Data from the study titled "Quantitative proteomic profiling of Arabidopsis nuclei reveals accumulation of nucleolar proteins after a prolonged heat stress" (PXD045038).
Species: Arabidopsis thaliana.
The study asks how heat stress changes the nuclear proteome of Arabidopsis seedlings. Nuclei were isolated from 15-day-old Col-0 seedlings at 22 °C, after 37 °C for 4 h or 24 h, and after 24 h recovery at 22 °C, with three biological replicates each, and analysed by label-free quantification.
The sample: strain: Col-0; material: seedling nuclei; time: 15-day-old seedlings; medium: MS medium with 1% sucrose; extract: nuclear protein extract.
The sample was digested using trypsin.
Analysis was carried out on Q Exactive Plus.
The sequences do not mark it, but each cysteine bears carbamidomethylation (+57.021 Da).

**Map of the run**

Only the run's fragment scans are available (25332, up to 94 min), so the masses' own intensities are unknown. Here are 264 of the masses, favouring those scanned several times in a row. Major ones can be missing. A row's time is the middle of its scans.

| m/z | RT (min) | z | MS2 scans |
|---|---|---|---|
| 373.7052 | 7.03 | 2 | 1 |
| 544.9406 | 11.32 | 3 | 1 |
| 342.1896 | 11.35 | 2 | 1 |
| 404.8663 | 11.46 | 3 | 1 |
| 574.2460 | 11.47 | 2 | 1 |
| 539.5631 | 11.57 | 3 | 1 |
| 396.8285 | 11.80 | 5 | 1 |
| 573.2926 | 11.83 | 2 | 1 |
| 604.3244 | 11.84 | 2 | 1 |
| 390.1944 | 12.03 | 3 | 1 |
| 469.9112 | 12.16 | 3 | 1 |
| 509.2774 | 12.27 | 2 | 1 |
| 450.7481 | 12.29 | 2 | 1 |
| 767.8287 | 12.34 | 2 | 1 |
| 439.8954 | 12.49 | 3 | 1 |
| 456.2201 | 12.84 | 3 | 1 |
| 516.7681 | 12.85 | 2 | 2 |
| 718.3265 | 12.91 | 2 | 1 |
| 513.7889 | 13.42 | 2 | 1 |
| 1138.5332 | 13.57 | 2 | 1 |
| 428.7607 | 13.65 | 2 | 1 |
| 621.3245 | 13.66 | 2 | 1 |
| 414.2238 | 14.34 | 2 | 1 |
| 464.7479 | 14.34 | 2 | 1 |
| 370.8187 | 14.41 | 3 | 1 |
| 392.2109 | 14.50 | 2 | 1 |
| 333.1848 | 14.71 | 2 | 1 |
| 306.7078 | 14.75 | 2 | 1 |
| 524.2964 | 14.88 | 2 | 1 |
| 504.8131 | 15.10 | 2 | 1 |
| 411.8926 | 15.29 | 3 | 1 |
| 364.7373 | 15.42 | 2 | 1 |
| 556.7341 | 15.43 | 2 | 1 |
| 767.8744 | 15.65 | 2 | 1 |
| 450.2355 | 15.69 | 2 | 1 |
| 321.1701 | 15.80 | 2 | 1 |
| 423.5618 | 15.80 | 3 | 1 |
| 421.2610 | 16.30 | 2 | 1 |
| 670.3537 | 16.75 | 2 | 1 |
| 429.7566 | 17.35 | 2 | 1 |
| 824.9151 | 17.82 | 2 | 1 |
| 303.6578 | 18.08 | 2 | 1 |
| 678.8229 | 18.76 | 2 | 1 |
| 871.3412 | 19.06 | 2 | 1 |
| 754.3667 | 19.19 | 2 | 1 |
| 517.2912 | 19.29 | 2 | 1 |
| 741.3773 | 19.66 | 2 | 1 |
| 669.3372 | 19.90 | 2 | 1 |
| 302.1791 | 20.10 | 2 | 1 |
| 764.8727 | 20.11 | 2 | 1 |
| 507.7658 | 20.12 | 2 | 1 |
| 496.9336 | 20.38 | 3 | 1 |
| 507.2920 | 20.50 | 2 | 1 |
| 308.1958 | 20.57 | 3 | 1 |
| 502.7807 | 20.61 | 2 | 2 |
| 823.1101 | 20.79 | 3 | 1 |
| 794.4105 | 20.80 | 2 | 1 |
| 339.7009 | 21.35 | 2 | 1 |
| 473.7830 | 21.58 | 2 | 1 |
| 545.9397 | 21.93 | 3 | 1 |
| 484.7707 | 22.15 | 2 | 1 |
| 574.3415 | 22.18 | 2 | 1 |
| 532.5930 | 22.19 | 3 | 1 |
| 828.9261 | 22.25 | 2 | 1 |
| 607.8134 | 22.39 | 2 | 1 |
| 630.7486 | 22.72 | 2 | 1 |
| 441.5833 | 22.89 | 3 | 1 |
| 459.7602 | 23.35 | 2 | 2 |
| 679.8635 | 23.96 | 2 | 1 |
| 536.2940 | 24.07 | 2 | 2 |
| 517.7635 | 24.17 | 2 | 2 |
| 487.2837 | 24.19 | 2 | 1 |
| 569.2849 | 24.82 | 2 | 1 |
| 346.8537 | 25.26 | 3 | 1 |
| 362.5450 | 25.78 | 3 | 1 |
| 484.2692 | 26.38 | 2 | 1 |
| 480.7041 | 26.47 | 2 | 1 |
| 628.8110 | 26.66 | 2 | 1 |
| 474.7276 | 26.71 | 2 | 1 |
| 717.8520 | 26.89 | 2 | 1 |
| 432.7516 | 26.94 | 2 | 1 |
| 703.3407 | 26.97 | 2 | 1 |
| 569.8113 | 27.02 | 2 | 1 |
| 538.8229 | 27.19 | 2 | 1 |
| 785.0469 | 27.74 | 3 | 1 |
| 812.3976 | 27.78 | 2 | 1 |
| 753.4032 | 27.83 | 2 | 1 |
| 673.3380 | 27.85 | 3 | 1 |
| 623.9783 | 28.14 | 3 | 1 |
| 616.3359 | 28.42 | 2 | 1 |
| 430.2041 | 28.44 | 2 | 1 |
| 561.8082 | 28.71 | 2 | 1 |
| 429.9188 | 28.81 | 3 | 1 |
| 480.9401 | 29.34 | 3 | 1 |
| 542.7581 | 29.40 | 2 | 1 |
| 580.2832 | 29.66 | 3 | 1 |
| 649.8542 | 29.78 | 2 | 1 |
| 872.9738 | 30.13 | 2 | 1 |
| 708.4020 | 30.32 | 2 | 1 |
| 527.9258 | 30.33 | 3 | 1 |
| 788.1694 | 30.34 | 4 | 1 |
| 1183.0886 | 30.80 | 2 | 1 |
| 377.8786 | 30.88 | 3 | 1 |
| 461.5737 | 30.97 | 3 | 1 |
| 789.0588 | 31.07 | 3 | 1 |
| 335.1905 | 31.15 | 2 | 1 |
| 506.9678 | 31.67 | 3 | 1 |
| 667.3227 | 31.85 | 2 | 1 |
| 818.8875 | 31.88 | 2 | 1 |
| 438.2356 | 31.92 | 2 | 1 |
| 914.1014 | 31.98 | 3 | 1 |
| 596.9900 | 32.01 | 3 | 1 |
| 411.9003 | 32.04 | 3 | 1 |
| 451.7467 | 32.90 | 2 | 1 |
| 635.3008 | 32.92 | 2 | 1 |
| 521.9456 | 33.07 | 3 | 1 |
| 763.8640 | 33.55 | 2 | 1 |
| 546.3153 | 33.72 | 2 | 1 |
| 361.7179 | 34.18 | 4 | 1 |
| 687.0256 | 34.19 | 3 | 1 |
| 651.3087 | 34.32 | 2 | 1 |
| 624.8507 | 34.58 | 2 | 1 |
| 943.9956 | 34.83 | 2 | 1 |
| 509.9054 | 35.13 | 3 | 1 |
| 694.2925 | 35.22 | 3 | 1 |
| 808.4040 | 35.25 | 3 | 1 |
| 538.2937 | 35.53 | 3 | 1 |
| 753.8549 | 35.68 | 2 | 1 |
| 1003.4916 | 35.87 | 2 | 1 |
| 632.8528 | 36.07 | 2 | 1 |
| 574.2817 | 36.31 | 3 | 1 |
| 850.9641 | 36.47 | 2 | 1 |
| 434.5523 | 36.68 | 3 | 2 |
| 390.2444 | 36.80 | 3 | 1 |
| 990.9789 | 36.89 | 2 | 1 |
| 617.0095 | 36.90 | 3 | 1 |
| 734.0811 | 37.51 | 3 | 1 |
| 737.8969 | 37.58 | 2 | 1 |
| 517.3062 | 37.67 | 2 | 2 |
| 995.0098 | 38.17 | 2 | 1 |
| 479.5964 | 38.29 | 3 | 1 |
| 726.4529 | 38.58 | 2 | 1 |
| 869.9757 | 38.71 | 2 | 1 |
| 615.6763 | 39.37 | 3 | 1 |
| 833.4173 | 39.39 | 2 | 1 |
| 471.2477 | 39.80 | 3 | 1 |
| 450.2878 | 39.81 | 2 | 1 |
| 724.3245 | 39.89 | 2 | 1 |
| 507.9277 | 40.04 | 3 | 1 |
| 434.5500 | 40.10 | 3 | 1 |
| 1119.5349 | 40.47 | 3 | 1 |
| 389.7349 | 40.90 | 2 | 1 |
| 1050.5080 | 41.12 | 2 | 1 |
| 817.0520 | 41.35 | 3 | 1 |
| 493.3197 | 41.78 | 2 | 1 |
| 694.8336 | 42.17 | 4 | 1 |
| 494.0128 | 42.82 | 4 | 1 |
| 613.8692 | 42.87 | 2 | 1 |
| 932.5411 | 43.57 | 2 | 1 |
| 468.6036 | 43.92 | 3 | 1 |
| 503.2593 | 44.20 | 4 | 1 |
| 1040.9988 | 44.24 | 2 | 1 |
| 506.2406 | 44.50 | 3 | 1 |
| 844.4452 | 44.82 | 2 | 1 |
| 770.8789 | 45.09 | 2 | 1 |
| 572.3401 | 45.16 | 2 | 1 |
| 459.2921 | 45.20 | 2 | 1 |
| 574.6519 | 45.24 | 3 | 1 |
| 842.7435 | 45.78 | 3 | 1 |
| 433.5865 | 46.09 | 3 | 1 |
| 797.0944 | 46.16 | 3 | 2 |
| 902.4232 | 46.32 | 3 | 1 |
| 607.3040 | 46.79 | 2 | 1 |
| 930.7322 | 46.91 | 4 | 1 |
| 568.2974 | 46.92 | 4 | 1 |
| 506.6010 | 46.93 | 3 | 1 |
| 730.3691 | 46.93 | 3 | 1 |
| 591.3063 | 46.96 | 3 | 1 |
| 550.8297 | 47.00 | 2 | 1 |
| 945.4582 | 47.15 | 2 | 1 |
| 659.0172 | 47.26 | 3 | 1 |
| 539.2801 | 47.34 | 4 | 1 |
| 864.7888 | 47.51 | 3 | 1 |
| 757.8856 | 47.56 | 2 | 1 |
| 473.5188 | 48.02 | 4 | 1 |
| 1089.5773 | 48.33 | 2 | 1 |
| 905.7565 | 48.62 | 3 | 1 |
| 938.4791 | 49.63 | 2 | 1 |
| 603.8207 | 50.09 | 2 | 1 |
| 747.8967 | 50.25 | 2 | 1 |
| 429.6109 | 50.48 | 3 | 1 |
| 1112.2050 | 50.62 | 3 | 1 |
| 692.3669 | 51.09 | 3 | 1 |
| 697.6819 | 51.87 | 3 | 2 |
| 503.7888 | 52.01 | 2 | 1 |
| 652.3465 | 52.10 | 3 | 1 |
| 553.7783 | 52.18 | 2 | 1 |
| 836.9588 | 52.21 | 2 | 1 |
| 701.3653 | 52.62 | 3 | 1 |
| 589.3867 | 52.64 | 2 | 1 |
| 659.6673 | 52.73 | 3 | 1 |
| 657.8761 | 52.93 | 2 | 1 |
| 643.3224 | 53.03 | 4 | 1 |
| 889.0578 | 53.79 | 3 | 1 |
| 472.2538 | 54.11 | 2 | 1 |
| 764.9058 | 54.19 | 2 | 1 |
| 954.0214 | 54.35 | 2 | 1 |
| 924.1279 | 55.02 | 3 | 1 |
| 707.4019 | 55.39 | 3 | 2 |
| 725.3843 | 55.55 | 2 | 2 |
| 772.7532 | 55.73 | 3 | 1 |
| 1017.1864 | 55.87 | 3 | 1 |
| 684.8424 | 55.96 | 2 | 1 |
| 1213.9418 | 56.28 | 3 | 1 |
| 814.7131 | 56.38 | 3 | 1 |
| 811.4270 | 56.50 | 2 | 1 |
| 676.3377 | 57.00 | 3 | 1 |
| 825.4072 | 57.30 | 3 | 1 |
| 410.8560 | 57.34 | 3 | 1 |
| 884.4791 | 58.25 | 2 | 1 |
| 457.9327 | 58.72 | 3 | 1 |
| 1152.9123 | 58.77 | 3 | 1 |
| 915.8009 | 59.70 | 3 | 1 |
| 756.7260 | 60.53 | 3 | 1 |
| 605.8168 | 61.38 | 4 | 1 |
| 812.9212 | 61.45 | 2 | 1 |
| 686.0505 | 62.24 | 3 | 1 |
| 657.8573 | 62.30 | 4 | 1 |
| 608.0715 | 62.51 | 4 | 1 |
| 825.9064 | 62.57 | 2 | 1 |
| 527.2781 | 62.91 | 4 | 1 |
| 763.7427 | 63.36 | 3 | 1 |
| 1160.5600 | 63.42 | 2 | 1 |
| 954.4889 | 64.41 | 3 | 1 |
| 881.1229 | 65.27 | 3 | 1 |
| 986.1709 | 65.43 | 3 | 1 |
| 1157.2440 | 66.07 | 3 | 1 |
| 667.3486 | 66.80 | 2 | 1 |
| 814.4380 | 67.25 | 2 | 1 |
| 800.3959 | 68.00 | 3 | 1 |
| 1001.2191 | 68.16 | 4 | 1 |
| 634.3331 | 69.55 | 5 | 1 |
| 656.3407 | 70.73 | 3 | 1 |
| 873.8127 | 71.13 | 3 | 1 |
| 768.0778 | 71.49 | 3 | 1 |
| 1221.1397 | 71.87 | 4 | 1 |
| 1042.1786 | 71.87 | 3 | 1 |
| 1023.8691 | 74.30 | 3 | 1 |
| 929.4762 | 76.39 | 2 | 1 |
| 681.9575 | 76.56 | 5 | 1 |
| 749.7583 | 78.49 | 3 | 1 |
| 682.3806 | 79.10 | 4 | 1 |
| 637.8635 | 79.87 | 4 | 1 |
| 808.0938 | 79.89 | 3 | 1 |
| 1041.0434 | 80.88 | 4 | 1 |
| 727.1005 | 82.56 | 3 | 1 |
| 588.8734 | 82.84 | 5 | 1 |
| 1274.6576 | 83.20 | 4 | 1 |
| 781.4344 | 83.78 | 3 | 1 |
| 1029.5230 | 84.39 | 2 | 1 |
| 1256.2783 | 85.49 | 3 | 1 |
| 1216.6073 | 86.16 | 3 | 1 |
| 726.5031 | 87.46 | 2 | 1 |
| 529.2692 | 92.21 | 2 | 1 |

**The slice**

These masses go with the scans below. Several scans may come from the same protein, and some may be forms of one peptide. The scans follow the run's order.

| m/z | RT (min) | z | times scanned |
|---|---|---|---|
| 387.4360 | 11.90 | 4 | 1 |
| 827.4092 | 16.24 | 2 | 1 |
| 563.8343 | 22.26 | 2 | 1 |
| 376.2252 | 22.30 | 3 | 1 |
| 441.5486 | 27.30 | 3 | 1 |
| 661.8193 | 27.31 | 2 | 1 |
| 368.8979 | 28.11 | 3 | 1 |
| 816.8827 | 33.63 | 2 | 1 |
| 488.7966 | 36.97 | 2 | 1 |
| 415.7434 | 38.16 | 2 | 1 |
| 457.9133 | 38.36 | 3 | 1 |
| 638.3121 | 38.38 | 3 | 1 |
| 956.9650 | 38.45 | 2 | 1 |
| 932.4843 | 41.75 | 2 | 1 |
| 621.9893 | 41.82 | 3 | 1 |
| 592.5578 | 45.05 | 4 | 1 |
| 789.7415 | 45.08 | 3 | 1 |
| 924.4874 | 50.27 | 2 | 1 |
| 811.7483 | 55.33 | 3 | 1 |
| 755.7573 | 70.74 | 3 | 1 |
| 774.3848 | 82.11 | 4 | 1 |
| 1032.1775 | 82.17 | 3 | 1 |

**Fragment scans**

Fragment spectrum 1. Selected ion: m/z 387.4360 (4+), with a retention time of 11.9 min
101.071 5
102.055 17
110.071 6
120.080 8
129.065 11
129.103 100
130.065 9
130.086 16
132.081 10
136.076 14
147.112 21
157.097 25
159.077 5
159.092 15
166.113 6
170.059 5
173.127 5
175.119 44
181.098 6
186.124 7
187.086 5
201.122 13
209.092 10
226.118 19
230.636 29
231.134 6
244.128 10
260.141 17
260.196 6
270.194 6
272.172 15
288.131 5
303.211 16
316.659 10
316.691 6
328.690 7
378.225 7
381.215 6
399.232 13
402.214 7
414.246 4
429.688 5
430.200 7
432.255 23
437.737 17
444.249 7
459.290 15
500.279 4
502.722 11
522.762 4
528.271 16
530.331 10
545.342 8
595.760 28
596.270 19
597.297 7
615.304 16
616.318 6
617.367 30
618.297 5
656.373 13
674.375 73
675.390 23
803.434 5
Candidates:
- LDKWEQDGDERR (0.99)
From: Probable sucrose-phosphatase 2 (SPP2, Q9SJ66)
Fragment ions:
175.12 y1
166.11 y2++
230.64 y3++
316.66 y5++
502.72 y8++
595.76 y9++
429.69 y7-NH3++
201.12 a2
101.07 Imm-Q
102.06 Imm-E
159.09 Imm-W

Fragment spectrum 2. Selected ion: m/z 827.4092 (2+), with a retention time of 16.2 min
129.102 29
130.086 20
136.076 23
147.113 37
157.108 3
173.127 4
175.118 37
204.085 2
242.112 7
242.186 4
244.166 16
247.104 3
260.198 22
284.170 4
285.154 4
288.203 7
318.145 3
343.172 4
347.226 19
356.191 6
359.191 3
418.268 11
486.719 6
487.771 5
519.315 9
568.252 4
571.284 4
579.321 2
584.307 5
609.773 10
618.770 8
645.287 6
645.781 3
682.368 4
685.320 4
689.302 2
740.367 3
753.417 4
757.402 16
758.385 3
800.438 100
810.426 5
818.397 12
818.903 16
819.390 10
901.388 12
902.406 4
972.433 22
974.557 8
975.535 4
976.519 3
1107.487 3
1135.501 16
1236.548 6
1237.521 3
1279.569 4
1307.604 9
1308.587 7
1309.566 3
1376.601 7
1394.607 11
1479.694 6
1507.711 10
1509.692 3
Candidates:
- RGEVENSEAYTASLK (0.99)
From: Probable sucrose-phosphatase 2 (SPP2, Q9SJ66)
Fragment ions:
147.11 y1
260.20 y2
347.23 y3
418.27 y4
519.32 y5
682.37 y6
753.42 y7
343.17 b3
571.28 b5
685.32 b6
901.39 b8
972.43 b9
486.72 b9++
1135.50 b10
568.25 b10++
1236.55 b11
618.77 b11++
1307.60 b12
1394.61 b13
1507.71 b14
129.10 y1-H2O
130.09 y1-NH3
242.19 y2-H2O
1479.69 y14-H2O
609.77 b11-H2O++
645.29 b12-H2O++
645.78 b12-NH3++
1376.60 b13-H2O
689.30 b13-NH3++
818.40 precursor-H2O++
818.90 precursor-NH3++
136.08 Imm-Y

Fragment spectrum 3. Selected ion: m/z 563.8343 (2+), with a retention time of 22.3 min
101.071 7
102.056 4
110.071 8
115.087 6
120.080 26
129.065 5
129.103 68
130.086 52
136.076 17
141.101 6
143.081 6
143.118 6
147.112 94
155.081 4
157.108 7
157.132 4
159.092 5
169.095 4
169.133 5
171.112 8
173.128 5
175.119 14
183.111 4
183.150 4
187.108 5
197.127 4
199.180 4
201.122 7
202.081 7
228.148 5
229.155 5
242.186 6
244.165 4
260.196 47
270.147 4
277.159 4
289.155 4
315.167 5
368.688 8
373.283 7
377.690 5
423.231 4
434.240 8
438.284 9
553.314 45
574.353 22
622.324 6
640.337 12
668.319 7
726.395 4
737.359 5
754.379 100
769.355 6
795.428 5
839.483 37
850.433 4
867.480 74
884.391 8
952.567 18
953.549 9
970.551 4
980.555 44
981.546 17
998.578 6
Candidates:
- RAPIDSNLLK (0.99)
From: Triose phosphate/phosphate translocator TPT, chloroplastic (TPT, Q9ZSR7)
Fragment ions:
147.11 y1
260.20 y2
373.28 y3
574.35 y5
970.55 y9
228.15 b2
438.28 b4
553.31 b5
277.16 b5++
640.34 b6
754.38 b7
377.69 b7++
867.48 b8
434.24 b8++
980.56 b9
129.10 y1-H2O
130.09 y1-NH3
242.19 y2-H2O
953.55 y9-NH3
622.32 b6-H2O
737.36 b7-NH3
368.69 b7-H2O++
850.43 b8-NH3
726.40 a7
202.08 int SN
315.17 int SNL

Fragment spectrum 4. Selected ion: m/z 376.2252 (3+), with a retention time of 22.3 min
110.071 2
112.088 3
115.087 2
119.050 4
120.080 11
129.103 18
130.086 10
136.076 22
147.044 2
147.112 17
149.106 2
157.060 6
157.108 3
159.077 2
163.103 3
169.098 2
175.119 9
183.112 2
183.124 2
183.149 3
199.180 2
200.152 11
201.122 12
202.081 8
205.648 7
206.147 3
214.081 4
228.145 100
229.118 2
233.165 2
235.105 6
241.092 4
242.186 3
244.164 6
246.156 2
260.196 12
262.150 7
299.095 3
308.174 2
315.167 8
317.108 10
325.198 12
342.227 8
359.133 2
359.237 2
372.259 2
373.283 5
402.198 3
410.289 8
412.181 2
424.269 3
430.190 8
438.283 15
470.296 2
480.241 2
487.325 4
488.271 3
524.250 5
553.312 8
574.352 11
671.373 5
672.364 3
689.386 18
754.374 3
Same neutral mass as scan 3, at another charge and at about the same time. The peaks in common include that scan's b2, b4, b5, b7, y1, y2, y3 and y5.
Candidates:
- RAPIDSNLLK (0.99)
From: Triose phosphate/phosphate translocator TPT, chloroplastic (TPT, Q9ZSR7)
Fragment ions:
147.11 y1
260.20 y2
373.28 y3
487.33 y4
244.16 y4++
574.35 y5
689.39 y6
228.15 b2
325.20 b3
163.10 b3++
438.28 b4
553.31 b5
754.37 b7
129.10 y1-H2O
130.09 y1-NH3
242.19 y2-H2O
470.30 y4-NH3
671.37 y6-H2O
672.36 y6-NH3
308.17 b3-NH3
200.15 a2
410.29 a4
169.10 int AP
201.12 int ID-CO
202.08 int SN
229.12 int ID
299.10 int DSN-H2O
315.17 int SNL
317.11 int DSN
430.19 int IDSN
112.09 Imm-R-NH3

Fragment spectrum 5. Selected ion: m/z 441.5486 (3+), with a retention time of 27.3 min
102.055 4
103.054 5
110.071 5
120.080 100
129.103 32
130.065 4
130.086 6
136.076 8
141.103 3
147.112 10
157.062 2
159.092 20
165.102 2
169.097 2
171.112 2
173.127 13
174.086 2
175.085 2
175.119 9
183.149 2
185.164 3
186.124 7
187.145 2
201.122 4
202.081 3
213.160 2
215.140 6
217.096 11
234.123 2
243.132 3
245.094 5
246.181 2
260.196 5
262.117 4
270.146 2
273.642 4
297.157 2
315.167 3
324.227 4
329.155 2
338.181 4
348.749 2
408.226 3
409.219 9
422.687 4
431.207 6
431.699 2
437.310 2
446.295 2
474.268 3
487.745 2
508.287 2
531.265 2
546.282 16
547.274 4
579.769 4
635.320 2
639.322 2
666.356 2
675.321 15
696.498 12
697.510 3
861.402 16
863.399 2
Candidates:
- FNSLWEHAYR (0.99)
From: Probable sucrose-phosphatase 2 (SPP2, Q9SJ66)
Fragment ions:
175.12 y1
338.18 y2
409.22 y3
546.28 y4
273.64 y4++
675.32 y5
861.40 y6
431.21 y6++
487.75 y7++
531.27 y8++
262.12 b2
329.16 y5-H2O++
422.69 y6-NH3++
579.77 y9-NH3++
245.09 b2-NH3
234.12 a2
173.13 int SL-CO
174.09 int NS-CO
201.12 int SL
202.08 int NS
297.16 int NSL-H2O
315.17 int NSL
102.06 Imm-E
110.07 Imm-H
120.08 Imm-F
136.08 Imm-Y
159.09 Imm-W

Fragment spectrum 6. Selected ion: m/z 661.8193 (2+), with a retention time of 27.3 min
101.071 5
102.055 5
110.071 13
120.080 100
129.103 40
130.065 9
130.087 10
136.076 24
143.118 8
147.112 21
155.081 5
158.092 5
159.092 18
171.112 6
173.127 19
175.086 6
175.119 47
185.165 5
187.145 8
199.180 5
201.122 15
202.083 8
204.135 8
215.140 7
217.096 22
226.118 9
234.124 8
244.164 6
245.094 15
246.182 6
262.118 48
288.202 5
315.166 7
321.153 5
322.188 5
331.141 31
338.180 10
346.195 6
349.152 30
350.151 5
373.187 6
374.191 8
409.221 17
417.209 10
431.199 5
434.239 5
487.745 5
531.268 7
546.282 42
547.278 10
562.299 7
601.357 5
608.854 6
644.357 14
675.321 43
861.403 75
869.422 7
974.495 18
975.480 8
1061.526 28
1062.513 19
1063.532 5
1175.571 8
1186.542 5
The same neutral mass as scan 5, in a different charge state and at about the same time. The peaks in common include scan 5's y2, y3, y4, y5, y6, y6++, y7++ and y8++.
Candidates:
- FNSLWEHAYR (0.99)
From: Probable sucrose-phosphatase 2 (SPP2, Q9SJ66)
Fragment ions:
175.12 y1
338.18 y2
409.22 y3
546.28 y4
675.32 y5
861.40 y6
431.20 y6++
974.50 y7
487.75 y7++
1061.53 y8
531.27 y8++
1175.57 y9
262.12 b2
349.15 b3
158.09 y1-NH3
245.09 b2-NH3
331.14 b3-H2O
234.12 a2
321.15 a3
173.13 int SL-CO
201.12 int SL
202.08 int NS
315.17 int NSL
102.06 Imm-E
110.07 Imm-H
120.08 Imm-F
136.08 Imm-Y
159.09 Imm-W

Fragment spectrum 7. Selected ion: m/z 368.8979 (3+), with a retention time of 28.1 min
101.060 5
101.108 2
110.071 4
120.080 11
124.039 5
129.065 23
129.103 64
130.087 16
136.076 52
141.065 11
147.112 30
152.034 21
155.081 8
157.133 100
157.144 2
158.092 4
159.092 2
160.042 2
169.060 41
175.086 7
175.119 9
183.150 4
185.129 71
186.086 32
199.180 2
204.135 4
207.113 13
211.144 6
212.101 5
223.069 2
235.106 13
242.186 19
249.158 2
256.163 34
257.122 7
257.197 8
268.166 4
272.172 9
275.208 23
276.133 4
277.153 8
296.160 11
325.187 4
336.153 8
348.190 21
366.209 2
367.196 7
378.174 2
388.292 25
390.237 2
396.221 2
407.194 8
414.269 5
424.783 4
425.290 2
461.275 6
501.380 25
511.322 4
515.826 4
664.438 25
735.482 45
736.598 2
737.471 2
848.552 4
Candidates:
- GQALAYLLKK (0.99)
From: Probable sucrose-phosphatase 2 (SPP2, Q9SJ66) (or a close relative)
Fragment ions:
147.11 y1
275.21 y2
388.29 y3
501.38 y4
664.44 y5
735.48 y6
848.55 y7
424.78 y7++
186.09 b2
257.12 b3
129.10 y1-H2O
130.09 y1-NH3
257.20 y2-H2O
515.83 y9-NH3++
169.06 b2-NH3
158.09 a2
256.16 int ALA
348.19 int LAY
390.24 int YLL
461.28 int LAYL
101.11 Imm-K
136.08 Imm-Y

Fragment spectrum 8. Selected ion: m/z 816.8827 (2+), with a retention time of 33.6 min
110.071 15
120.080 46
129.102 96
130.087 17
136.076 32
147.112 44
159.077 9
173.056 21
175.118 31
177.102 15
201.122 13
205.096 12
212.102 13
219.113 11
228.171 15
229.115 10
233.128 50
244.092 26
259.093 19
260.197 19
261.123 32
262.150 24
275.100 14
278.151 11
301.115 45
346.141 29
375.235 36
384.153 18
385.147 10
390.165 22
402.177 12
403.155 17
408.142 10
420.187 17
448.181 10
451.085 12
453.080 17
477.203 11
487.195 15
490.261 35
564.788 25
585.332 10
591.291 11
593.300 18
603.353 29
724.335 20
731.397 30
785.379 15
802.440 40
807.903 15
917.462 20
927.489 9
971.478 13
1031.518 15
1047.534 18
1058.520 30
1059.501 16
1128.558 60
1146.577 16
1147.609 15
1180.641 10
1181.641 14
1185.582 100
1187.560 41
Candidates:
- DGAGFGPNDAQLDLSR (0.99)
From: Ureidoglycolate hydrolase (At2g35820, A0A1P8B223)
Fragment ions:
175.12 y1
262.15 y2
375.24 y3
490.26 y4
603.35 y5
731.40 y6
802.44 y7
917.46 y8
1031.52 y9
1128.56 y10
564.79 y10++
1185.58 y11
593.30 y11++
173.06 b2
244.09 b3
301.12 b4
448.18 b5
585.33 y5-H2O
487.20 b6-H2O
420.19 a5
177.10 int GF-CO
201.12 int LS
205.10 int GF
212.10 int PN
384.15 int GPND
120.08 Imm-F

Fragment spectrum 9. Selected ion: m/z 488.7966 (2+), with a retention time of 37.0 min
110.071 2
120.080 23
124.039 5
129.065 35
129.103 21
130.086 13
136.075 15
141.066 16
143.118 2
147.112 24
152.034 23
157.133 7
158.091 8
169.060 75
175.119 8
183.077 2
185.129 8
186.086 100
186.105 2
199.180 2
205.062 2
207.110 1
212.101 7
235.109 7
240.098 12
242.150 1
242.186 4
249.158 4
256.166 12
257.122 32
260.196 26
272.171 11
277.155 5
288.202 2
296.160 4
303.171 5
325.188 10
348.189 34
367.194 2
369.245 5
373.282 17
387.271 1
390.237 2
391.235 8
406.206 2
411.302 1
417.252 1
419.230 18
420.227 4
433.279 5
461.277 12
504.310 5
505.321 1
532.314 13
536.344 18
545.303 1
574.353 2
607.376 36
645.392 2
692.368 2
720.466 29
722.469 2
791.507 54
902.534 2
Compared with scan 7, the neutral mass is about 128.09 Da lighter. The peaks in common include that scan's b2, b3 and y1. Moved by the same mass: scan 7's y3 to 260.20 (y2 here), y4 to 373.28 (y3 here), y5 to 536.34 (y4 here), y6 to 607.38 (y5 here), y7 to 720.47 (y6 here).
Candidates:
- GQALAYLLK (0.99)
From: Probable sucrose-phosphatase 2 (SPP2, Q9SJ66) (or a close relative)
Fragment ions:
147.11 y1
260.20 y2
373.28 y3
536.34 y4
607.38 y5
720.47 y6
791.51 y7
186.09 b2
257.12 b3
129.10 y1-H2O
130.09 y1-NH3
242.19 y2-H2O
902.53 y8-NH3
169.06 b2-NH3
240.10 b3-NH3
158.09 a2
157.13 int AL-CO
185.13 int AL
207.11 int AY-CO
235.11 int AY
249.16 int YL-CO
256.17 int ALA
277.16 int YL
348.19 int LAY
390.24 int YLL
419.23 int ALAY
461.28 int LAYL
136.08 Imm-Y

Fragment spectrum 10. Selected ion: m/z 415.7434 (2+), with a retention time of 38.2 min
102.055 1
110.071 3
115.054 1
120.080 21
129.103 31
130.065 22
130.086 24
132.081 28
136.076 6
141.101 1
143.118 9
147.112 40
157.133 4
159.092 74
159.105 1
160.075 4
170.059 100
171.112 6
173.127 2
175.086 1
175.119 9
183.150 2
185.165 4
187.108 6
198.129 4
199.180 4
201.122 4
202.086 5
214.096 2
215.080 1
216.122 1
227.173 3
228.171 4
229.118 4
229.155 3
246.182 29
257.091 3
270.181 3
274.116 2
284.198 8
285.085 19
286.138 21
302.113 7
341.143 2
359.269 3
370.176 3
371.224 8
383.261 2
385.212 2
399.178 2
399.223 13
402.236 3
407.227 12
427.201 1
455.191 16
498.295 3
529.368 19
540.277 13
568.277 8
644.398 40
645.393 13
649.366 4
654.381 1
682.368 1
Candidates:
- WDLGIVK (0.99)
From: Probable sucrose-phosphatase 2 (SPP2, Q9SJ66)
Fragment ions:
147.11 y1
246.18 y2
359.27 y3
529.37 y5
644.40 y6
302.11 b2
129.10 y1-H2O
130.09 y1-NH3
228.17 y2-H2O
229.16 y2-NH3
274.12 a2
407.23 precursor-NH3++
270.18 int GIV
284.20 int LGI
286.14 int DLG
399.22 int DLGI
159.09 Imm-W

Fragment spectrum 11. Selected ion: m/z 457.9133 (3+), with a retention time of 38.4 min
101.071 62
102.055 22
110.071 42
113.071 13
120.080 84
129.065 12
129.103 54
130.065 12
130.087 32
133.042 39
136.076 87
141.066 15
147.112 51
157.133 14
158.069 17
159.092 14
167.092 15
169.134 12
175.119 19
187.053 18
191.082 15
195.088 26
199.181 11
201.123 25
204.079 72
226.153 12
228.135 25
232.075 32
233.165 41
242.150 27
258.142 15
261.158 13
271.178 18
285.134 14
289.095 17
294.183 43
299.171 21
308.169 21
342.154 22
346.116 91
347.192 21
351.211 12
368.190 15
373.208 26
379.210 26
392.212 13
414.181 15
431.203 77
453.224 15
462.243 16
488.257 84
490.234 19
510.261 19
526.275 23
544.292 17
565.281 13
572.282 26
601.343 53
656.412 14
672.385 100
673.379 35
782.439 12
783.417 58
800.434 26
Candidates:
- CAGGIIQAIGHFK (0.99)
From: Probable sucrose-phosphatase 2 (SPP2, Q9SJ66)
Fragment ions:
147.11 y1
294.18 y2
488.26 y4
601.34 y5
672.39 y6
800.43 y7
232.08 b2
289.10 b3
346.12 b4
572.28 b6
129.10 y1-H2O
130.09 y1-NH3
783.42 y7-NH3
392.21 y7-NH3++
133.04 a1
204.08 a2
544.29 a6
129.07 int AG
167.09 int GH-CO
195.09 int GH
228.14 int GGI
242.15 int IQ
285.13 int HF
299.17 int AGGI
308.17 int IGH
342.15 int GHF
379.21 int AIGH
101.07 Imm-Q
110.07 Imm-H
120.08 Imm-F

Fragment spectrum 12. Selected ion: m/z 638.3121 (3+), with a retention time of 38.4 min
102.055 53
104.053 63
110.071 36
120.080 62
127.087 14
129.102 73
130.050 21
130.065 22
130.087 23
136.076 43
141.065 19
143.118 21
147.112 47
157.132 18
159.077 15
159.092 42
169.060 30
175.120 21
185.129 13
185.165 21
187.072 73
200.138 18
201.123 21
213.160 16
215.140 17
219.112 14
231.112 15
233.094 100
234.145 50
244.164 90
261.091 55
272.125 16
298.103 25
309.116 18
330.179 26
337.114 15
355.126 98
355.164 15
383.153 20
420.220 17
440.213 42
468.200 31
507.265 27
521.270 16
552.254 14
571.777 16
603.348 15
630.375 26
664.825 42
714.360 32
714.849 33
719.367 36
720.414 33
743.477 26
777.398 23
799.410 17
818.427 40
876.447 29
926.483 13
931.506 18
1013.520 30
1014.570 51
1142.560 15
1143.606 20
Candidates:
- EGEGLVWEHVQQTWSK (0.99)
From: Probable sucrose-phosphatase 2 (SPP2, Q9SJ66)
Fragment ions:
147.11 y1
234.15 y2
420.22 y3
521.27 y4
777.40 y6
876.45 y7
1013.52 y8
507.27 y8++
1142.56 y9
571.78 y9++
664.83 y10++
714.36 y11++
799.41 y13++
187.07 b2
129.10 y1-H2O
130.09 y1-NH3
169.06 b2-H2O
298.10 b3-H2O
355.13 b4-H2O
468.20 b5-H2O
102.06 a1
159.08 a2
552.25 int VWEH
110.07 Imm-H
159.09 Imm-W

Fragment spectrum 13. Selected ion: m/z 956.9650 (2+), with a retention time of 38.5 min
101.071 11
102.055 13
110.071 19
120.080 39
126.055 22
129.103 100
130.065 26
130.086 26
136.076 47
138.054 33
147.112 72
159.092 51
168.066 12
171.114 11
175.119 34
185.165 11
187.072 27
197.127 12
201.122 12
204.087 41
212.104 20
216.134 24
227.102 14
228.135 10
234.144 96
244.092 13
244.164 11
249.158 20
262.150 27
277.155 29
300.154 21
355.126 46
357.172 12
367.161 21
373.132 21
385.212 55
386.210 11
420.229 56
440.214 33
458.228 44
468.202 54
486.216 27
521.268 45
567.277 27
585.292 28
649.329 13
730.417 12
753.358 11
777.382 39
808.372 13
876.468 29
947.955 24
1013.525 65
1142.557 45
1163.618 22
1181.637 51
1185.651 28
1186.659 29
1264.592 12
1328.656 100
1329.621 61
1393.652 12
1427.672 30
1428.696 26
Same neutral mass as scan 12, in a different charge state and at about the same time. Shared peaks include scan 12's b2, y1, y2, y3, y4, y6, y8 and y9.
Candidates:
- EGEGLVWEHVQQTWSK (0.99)
From: Probable sucrose-phosphatase 2 (SPP2, Q9SJ66)
Fragment ions:
147.11 y1
234.14 y2
420.23 y3
521.27 y4
649.33 y5
777.38 y6
876.47 y7
1013.53 y8
1142.56 y9
1328.66 y10
187.07 b2
373.13 b4
486.22 b5
585.29 b6
1264.59 b11
129.10 y1-H2O
130.09 y1-NH3
216.13 y2-H2O
355.13 b4-H2O
468.20 b5-H2O
567.28 b6-H2O
753.36 b7-H2O
102.06 a1
947.96 precursor-H2O++
171.11 int GL
228.14 int VQ
244.09 int GEG
300.15 int EGL
101.07 Imm-Q
110.07 Imm-H
159.09 Imm-W

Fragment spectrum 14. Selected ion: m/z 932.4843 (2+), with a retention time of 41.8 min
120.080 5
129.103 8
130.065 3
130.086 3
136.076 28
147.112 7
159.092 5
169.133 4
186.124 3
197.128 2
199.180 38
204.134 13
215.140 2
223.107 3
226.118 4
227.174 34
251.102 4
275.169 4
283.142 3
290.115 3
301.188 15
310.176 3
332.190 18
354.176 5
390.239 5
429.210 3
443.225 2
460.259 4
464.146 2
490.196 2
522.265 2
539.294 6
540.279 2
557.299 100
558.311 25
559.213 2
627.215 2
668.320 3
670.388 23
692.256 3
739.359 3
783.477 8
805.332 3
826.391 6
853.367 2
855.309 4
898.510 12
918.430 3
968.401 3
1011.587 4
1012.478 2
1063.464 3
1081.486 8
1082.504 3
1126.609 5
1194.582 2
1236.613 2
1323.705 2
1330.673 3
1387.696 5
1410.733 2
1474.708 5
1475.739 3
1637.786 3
Candidates:
- IIYSGGM(ox)DLDILPQGAGK (0.99)
From: Probable sucrose-phosphatase 2 (SPP2, Q9SJ66)
Fragment ions:
147.11 y1
204.13 y2
275.17 y3
332.19 y4
460.26 y5
557.30 y6
670.39 y7
783.48 y8
898.51 y9
1011.59 y10
1126.61 y11
1330.67 y13
1387.70 y14
1474.71 y15
1637.79 y16
227.17 b2
390.24 b3
853.37 b8
1081.49 b10
1194.58 b11
129.10 y1-H2O
130.09 y1-NH3
186.12 y2-H2O
443.23 y5-NH3
540.28 y6-NH3
1063.46 b10-H2O
199.18 a2
223.11 int YS-CO
226.12 int PQ
251.10 int YS
283.14 int PQG
354.18 int PQGA
136.08 Imm-Y

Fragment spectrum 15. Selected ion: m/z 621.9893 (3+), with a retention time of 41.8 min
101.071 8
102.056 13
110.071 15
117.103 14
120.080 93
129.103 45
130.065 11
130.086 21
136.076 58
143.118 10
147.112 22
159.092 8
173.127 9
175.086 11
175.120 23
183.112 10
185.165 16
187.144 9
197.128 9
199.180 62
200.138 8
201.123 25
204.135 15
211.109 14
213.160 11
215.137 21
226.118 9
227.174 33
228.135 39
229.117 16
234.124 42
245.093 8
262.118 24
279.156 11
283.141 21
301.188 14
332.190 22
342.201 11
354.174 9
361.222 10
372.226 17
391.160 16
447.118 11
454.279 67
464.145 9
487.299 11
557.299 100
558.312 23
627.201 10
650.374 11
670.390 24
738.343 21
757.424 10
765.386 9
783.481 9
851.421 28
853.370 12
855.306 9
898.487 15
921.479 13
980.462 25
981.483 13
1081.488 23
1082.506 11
Same neutral mass as scan 14, in a different charge state and at about the same time. The peaks in common include scan 14's b8, b10, y1, y2, y4, y6, y7 and y8.
Candidates:
- IIYSGGM(ox)DLDILPQGAGK (0.99)
From: Probable sucrose-phosphatase 2 (SPP2, Q9SJ66)
Fragment ions:
147.11 y1
204.14 y2
332.19 y4
557.30 y6
279.16 y6++
670.39 y7
783.48 y8
898.49 y9
227.17 b2
738.34 b7
853.37 b8
1081.49 b10
129.10 y1-H2O
130.09 y1-NH3
372.23 b3-H2O
199.18 a2
283.14 int PQG
342.20 int LDI
354.17 int PQGA
101.07 Imm-Q
136.08 Imm-Y

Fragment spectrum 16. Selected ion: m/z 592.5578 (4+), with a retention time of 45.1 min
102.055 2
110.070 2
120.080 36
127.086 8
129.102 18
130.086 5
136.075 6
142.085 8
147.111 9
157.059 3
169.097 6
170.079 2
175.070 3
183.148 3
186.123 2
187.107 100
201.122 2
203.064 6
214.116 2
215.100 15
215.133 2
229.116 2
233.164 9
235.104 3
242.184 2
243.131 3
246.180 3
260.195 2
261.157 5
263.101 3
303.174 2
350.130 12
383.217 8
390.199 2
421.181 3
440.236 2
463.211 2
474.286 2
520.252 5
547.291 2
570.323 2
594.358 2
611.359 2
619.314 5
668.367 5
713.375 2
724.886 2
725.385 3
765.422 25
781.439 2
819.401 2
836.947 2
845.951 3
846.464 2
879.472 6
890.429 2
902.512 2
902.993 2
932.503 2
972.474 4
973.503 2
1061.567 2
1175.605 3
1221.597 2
Candidates:
- DVSDFLEIKVENVNPGHEVVK (0.99)
From: Probable sucrose-phosphatase 2 (SPP2, Q9SJ66)
Fragment ions:
147.11 y1
246.18 y2
474.29 y4
611.36 y5
668.37 y6
765.42 y7
383.22 y7++
879.47 y8
440.24 y8++
1221.60 y11
724.89 y13++
781.44 y14++
845.95 y15++
902.51 y16++
215.10 b2
129.10 y1-H2O
130.09 y1-NH3
836.95 y15-H2O++
187.11 a2
175.07 int SD-CO
186.12 int NV-CO
201.12 int VE-CO
203.06 int SD
214.12 int NV
229.12 int VE
233.16 int FL-CO
235.10 int DF-CO
242.18 int IK
243.13 int LE
261.16 int FL
263.10 int DF
350.13 int SDF
390.20 int FLE
421.18 int PGHE
520.25 int PGHEV
619.31 int PGHEVV
102.06 Imm-E
110.07 Imm-H
120.08 Imm-F
725.39 y13++ isotope

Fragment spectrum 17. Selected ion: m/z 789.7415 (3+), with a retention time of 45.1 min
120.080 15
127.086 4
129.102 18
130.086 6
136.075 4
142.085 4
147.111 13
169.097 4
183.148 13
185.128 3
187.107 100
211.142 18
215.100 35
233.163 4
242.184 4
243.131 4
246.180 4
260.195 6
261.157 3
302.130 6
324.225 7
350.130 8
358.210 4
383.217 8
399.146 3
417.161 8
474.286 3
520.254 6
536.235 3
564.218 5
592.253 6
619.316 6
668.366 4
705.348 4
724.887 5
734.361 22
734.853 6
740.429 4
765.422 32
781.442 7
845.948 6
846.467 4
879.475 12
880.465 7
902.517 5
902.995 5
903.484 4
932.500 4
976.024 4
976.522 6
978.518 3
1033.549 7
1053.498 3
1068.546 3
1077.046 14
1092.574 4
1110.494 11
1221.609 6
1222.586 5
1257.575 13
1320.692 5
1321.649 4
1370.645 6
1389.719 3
Same neutral mass as scan 16, at another charge and at about the same time. The peaks in common include that scan's y7, y7++, y8, y11, y13++, y14++, y15++ and y16++.
Candidates:
- DVSDFLEIKVENVNPGHEVVK (0.99)
From: Probable sucrose-phosphatase 2 (SPP2, Q9SJ66)
Fragment ions:
147.11 y1
246.18 y2
474.29 y4
668.37 y6
765.42 y7
383.22 y7++
879.48 y8
978.52 y9
1092.57 y10
1221.61 y11
1320.69 y12
724.89 y13++
781.44 y14++
845.95 y15++
902.52 y16++
976.02 y17++
1033.55 y18++
1077.05 y19++
215.10 b2
302.13 b3
417.16 b4
564.22 b5
129.10 y1-H2O
130.09 y1-NH3
1068.55 y19-NH3++
399.15 b4-H2O
187.11 a2
233.16 int FL-CO
242.18 int IK
243.13 int LE
261.16 int FL
350.13 int SDF
619.32 int PGHEVV
120.08 Imm-F
976.52 y17++ isotope

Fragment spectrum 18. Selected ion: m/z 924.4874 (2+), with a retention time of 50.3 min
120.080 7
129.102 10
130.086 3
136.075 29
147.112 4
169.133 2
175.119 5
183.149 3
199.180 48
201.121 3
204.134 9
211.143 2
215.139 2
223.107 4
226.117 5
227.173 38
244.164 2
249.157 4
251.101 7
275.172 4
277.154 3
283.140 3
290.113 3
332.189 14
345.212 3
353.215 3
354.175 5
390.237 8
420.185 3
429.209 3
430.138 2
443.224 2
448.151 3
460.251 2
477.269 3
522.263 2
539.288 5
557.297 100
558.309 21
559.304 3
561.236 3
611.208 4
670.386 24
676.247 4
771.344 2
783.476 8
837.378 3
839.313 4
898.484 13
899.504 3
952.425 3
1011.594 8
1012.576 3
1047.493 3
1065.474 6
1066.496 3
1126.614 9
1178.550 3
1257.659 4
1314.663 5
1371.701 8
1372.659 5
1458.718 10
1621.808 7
Compared with scan 15, this peptide measures about 15.99 Da lighter. Recurring here: scan 15's b2, y1, y2, y4, y6, y7, y8 and y9. Shifted by that mass: scan 15's b8 to 837.38.
Candidates:
- IIYSGGMDLDILPQGAGK (0.99)
From: Probable sucrose-phosphatase 2 (SPP2, Q9SJ66)
Fragment ions:
147.11 y1
204.13 y2
275.17 y3
332.19 y4
460.25 y5
557.30 y6
670.39 y7
783.48 y8
898.48 y9
1011.59 y10
1126.61 y11
1257.66 y12
1314.66 y13
1371.70 y14
1458.72 y15
1621.81 y16
227.17 b2
390.24 b3
477.27 b4
837.38 b8
1065.47 b10
129.10 y1-H2O
130.09 y1-NH3
443.22 y5-NH3
1047.49 b10-H2O
199.18 a2
183.15 int LP-CO
211.14 int LP
223.11 int YS-CO
226.12 int PQ
249.16 int IY-CO
251.10 int YS
277.15 int IY
283.14 int PQG
354.18 int PQGA
136.08 Imm-Y

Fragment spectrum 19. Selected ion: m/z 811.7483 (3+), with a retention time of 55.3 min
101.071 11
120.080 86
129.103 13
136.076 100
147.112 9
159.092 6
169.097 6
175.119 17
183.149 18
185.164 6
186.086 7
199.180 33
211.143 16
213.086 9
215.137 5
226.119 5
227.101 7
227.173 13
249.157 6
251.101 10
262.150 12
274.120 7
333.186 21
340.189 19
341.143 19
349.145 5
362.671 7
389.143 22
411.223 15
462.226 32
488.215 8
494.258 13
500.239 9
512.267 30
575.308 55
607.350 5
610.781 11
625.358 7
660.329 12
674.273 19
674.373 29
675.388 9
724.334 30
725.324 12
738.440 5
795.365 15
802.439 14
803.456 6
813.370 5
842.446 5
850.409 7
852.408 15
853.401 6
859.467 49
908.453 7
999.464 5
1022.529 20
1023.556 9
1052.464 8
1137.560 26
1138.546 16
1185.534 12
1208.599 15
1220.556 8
Candidates:
- LIPIEATPENFADYGQVIEASR (0.99)
From: Ureidoglycolate hydrolase (At2g35820, A0A1P8B223)
Fragment ions:
175.12 y1
262.15 y2
333.19 y3
462.23 y4
575.31 y5
674.37 y6
802.44 y7
859.47 y8
1022.53 y9
1137.56 y10
1208.60 y11
227.17 b2
738.44 b7
842.45 y8-NH3
199.18 a2
183.15 int IP-CO
186.09 int GQ
211.14 int IP
227.10 int PE
341.14 int PEN
411.22 int PIEA
488.22 int PENF
512.27 int PIEAT
674.27 int PENFAD
101.07 Imm-Q
120.08 Imm-F
136.08 Imm-Y

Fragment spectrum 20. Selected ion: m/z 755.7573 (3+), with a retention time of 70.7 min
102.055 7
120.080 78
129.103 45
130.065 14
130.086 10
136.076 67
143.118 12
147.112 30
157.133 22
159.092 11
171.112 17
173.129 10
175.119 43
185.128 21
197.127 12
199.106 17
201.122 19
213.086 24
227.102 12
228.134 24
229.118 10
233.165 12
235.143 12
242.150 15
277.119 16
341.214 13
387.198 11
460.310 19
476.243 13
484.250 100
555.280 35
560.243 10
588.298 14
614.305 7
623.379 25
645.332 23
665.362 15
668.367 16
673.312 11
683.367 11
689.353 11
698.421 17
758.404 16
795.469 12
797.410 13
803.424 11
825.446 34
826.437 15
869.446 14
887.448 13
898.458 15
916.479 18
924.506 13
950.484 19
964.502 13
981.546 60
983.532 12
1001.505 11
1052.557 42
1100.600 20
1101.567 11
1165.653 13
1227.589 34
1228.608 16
Candidates:
- ISTQTGIGTGIAIAGVAMYSIIK (0.99)
From: Triose phosphate/phosphate translocator TPT, chloroplastic (TPT, Q9ZSR7)
Fragment ions:
147.11 y1
460.31 y4
623.38 y5
825.45 y7
924.51 y8
981.55 y9
1165.65 y11
201.12 b2
588.30 b6
758.40 b8
916.48 b10
1100.60 b12
129.10 y1-H2O
130.09 y1-NH3
964.50 y9-NH3
683.37 b7-H2O
898.46 b10-H2O
173.13 a2
228.13 int GIG
242.15 int GIA
341.21 int IAGV
136.08 Imm-Y

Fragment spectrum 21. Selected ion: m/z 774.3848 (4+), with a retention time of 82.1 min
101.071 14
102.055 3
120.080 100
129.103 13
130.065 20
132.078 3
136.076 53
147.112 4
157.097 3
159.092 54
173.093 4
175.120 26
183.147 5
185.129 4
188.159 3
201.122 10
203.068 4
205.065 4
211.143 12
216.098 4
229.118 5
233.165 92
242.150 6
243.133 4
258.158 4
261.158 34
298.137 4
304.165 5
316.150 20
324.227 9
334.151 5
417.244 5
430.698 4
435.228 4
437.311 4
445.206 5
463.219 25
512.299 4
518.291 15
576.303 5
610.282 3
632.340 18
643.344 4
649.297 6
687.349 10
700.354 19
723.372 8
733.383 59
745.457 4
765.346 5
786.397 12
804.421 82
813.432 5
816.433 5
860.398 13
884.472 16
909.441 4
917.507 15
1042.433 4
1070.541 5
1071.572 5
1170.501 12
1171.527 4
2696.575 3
Candidates:
- FISDLFWVGM(ox)FYHLYNQLATNTLER (0.99)
From: Triose phosphate/phosphate translocator TPT, chloroplastic (TPT, Q9ZSR7)
Fragment ions:
175.12 y1
304.17 y2
417.24 y3
518.29 y4
632.34 y5
733.38 y6
804.42 y7
917.51 y8
261.16 b2
463.22 b4
576.30 b5
723.37 b6
909.44 b7
786.40 y7-H2O
445.21 b4-H2O
233.17 a2
435.23 a4
129.10 int VG-CO
157.10 int VG
173.09 int AT
185.13 int LA
201.12 int IS
203.07 int SD
205.07 int GM(ox)
216.10 int TN
229.12 int DL
242.15 int QL
243.13 int LE
316.15 int ISD
101.07 Imm-Q
102.06 Imm-E
120.08 Imm-F
136.08 Imm-Y
159.09 Imm-W

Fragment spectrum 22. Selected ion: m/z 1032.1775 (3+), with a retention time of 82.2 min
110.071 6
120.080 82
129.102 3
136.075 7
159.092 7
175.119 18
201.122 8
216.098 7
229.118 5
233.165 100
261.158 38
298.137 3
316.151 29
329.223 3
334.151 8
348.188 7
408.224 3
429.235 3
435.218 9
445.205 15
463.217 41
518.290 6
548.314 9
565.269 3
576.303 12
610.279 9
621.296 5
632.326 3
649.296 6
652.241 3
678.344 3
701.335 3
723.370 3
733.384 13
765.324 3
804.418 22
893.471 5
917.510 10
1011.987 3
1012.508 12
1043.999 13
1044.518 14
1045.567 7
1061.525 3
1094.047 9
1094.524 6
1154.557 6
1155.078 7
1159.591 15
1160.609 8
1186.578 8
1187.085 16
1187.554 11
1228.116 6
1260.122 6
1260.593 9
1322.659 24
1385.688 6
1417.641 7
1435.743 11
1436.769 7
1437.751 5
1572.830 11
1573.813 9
The same neutral mass as scan 21, at another charge and at about the same time. Recurring here: scan 21's b5, b6, y1, y4, y5, y6, y7 and y8.
Candidates:
- FISDLFWVGM(ox)FYHLYNQLATNTLER (0.99)
From: Triose phosphate/phosphate translocator TPT, chloroplastic (TPT, Q9ZSR7)
Fragment ions:
175.12 y1
518.29 y4
632.33 y5
733.38 y6
804.42 y7
917.51 y8
1045.57 y9
1159.59 y10
1322.66 y11
1435.74 y12
1572.83 y13
1044.00 y17++
1186.58 y19++
1260.12 y20++
261.16 b2
348.19 b3
463.22 b4
576.30 b5
723.37 b6
1228.12 y20-CH4SO++
445.21 b4-H2O
233.17 a2
201.12 int IS
216.10 int TN
229.12 int DL
298.14 int ISD-H2O
316.15 int ISD
429.24 int ISDL
110.07 Imm-H
120.08 Imm-F
136.08 Imm-Y
159.09 Imm-W
1187.09 y19++ isotope

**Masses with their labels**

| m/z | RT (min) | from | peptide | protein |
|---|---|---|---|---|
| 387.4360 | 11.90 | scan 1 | LDKWEQDGDERR | SPP2 |
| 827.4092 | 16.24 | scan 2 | RGEVENSEAYTASLK | SPP2 |
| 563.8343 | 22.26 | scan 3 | RAPIDSNLLK | TPT |
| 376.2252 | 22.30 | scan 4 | RAPIDSNLLK | TPT |
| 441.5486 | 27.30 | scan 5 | FNSLWEHAYR | SPP2 |
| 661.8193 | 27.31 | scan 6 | FNSLWEHAYR | SPP2 |
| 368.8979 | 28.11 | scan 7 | GQALAYLLKK | SPP2 (or a close relative) |
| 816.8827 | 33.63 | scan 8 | DGAGFGPNDAQLDLSR | Ureidoglycolate hydrolase (A0A1P8B223) |
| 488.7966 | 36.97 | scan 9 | GQALAYLLK | SPP2 (or a close relative) |
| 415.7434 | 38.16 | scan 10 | WDLGIVK | SPP2 |
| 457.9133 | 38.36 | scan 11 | CAGGIIQAIGHFK | SPP2 |
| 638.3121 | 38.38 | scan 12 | EGEGLVWEHVQQTWSK | SPP2 |
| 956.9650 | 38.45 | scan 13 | EGEGLVWEHVQQTWSK | SPP2 |
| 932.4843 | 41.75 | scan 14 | IIYSGGM(ox)DLDILPQGAGK | SPP2 |
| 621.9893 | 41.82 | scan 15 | IIYSGGM(ox)DLDILPQGAGK | SPP2 |
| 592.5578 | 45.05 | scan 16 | DVSDFLEIKVENVNPGHEVVK | SPP2 |
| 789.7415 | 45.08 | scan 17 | DVSDFLEIKVENVNPGHEVVK | SPP2 |
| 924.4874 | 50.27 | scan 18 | IIYSGGMDLDILPQGAGK | SPP2 |
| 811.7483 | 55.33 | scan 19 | LIPIEATPENFADYGQVIEASR | Ureidoglycolate hydrolase (A0A1P8B223) |
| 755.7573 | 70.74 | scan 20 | ISTQTGIGTGIAIAGVAMYSIIK | TPT |
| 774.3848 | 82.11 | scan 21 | FISDLFWVGM(ox)FYHLYNQLATNTLER | TPT |
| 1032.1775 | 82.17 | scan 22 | FISDLFWVGM(ox)FYHLYNQLATNTLER | TPT |

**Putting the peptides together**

- Scans 1, 2, 5, 6, 7, 9, 10, 11, 12, 13, 14, 15, 16, 17 and 18: 10 peptides of Probable sucrose-phosphatase 2 (SPP2, Q9SJ66). These scans cover residues 34-43, 102-108, 159-186, 248-260, 269-289, 299-313, 372-383 and 395-410 of its 422 residues. 2 of the peptides could also come from a close relative.
- Scans 3, 4, 20, 21 and 22: 3 peptides of Triose phosphate/phosphate translocator TPT, chloroplastic (TPT, Q9ZSR7). These scans cover residues 162-171, 322-346 and 375-397 of its 410 residues.
- Scans 8 and 19: 2 peptides of Ureidoglycolate hydrolase (At2g35820, A0A1P8B223). These scans cover residues 100-137 of its 282 residues.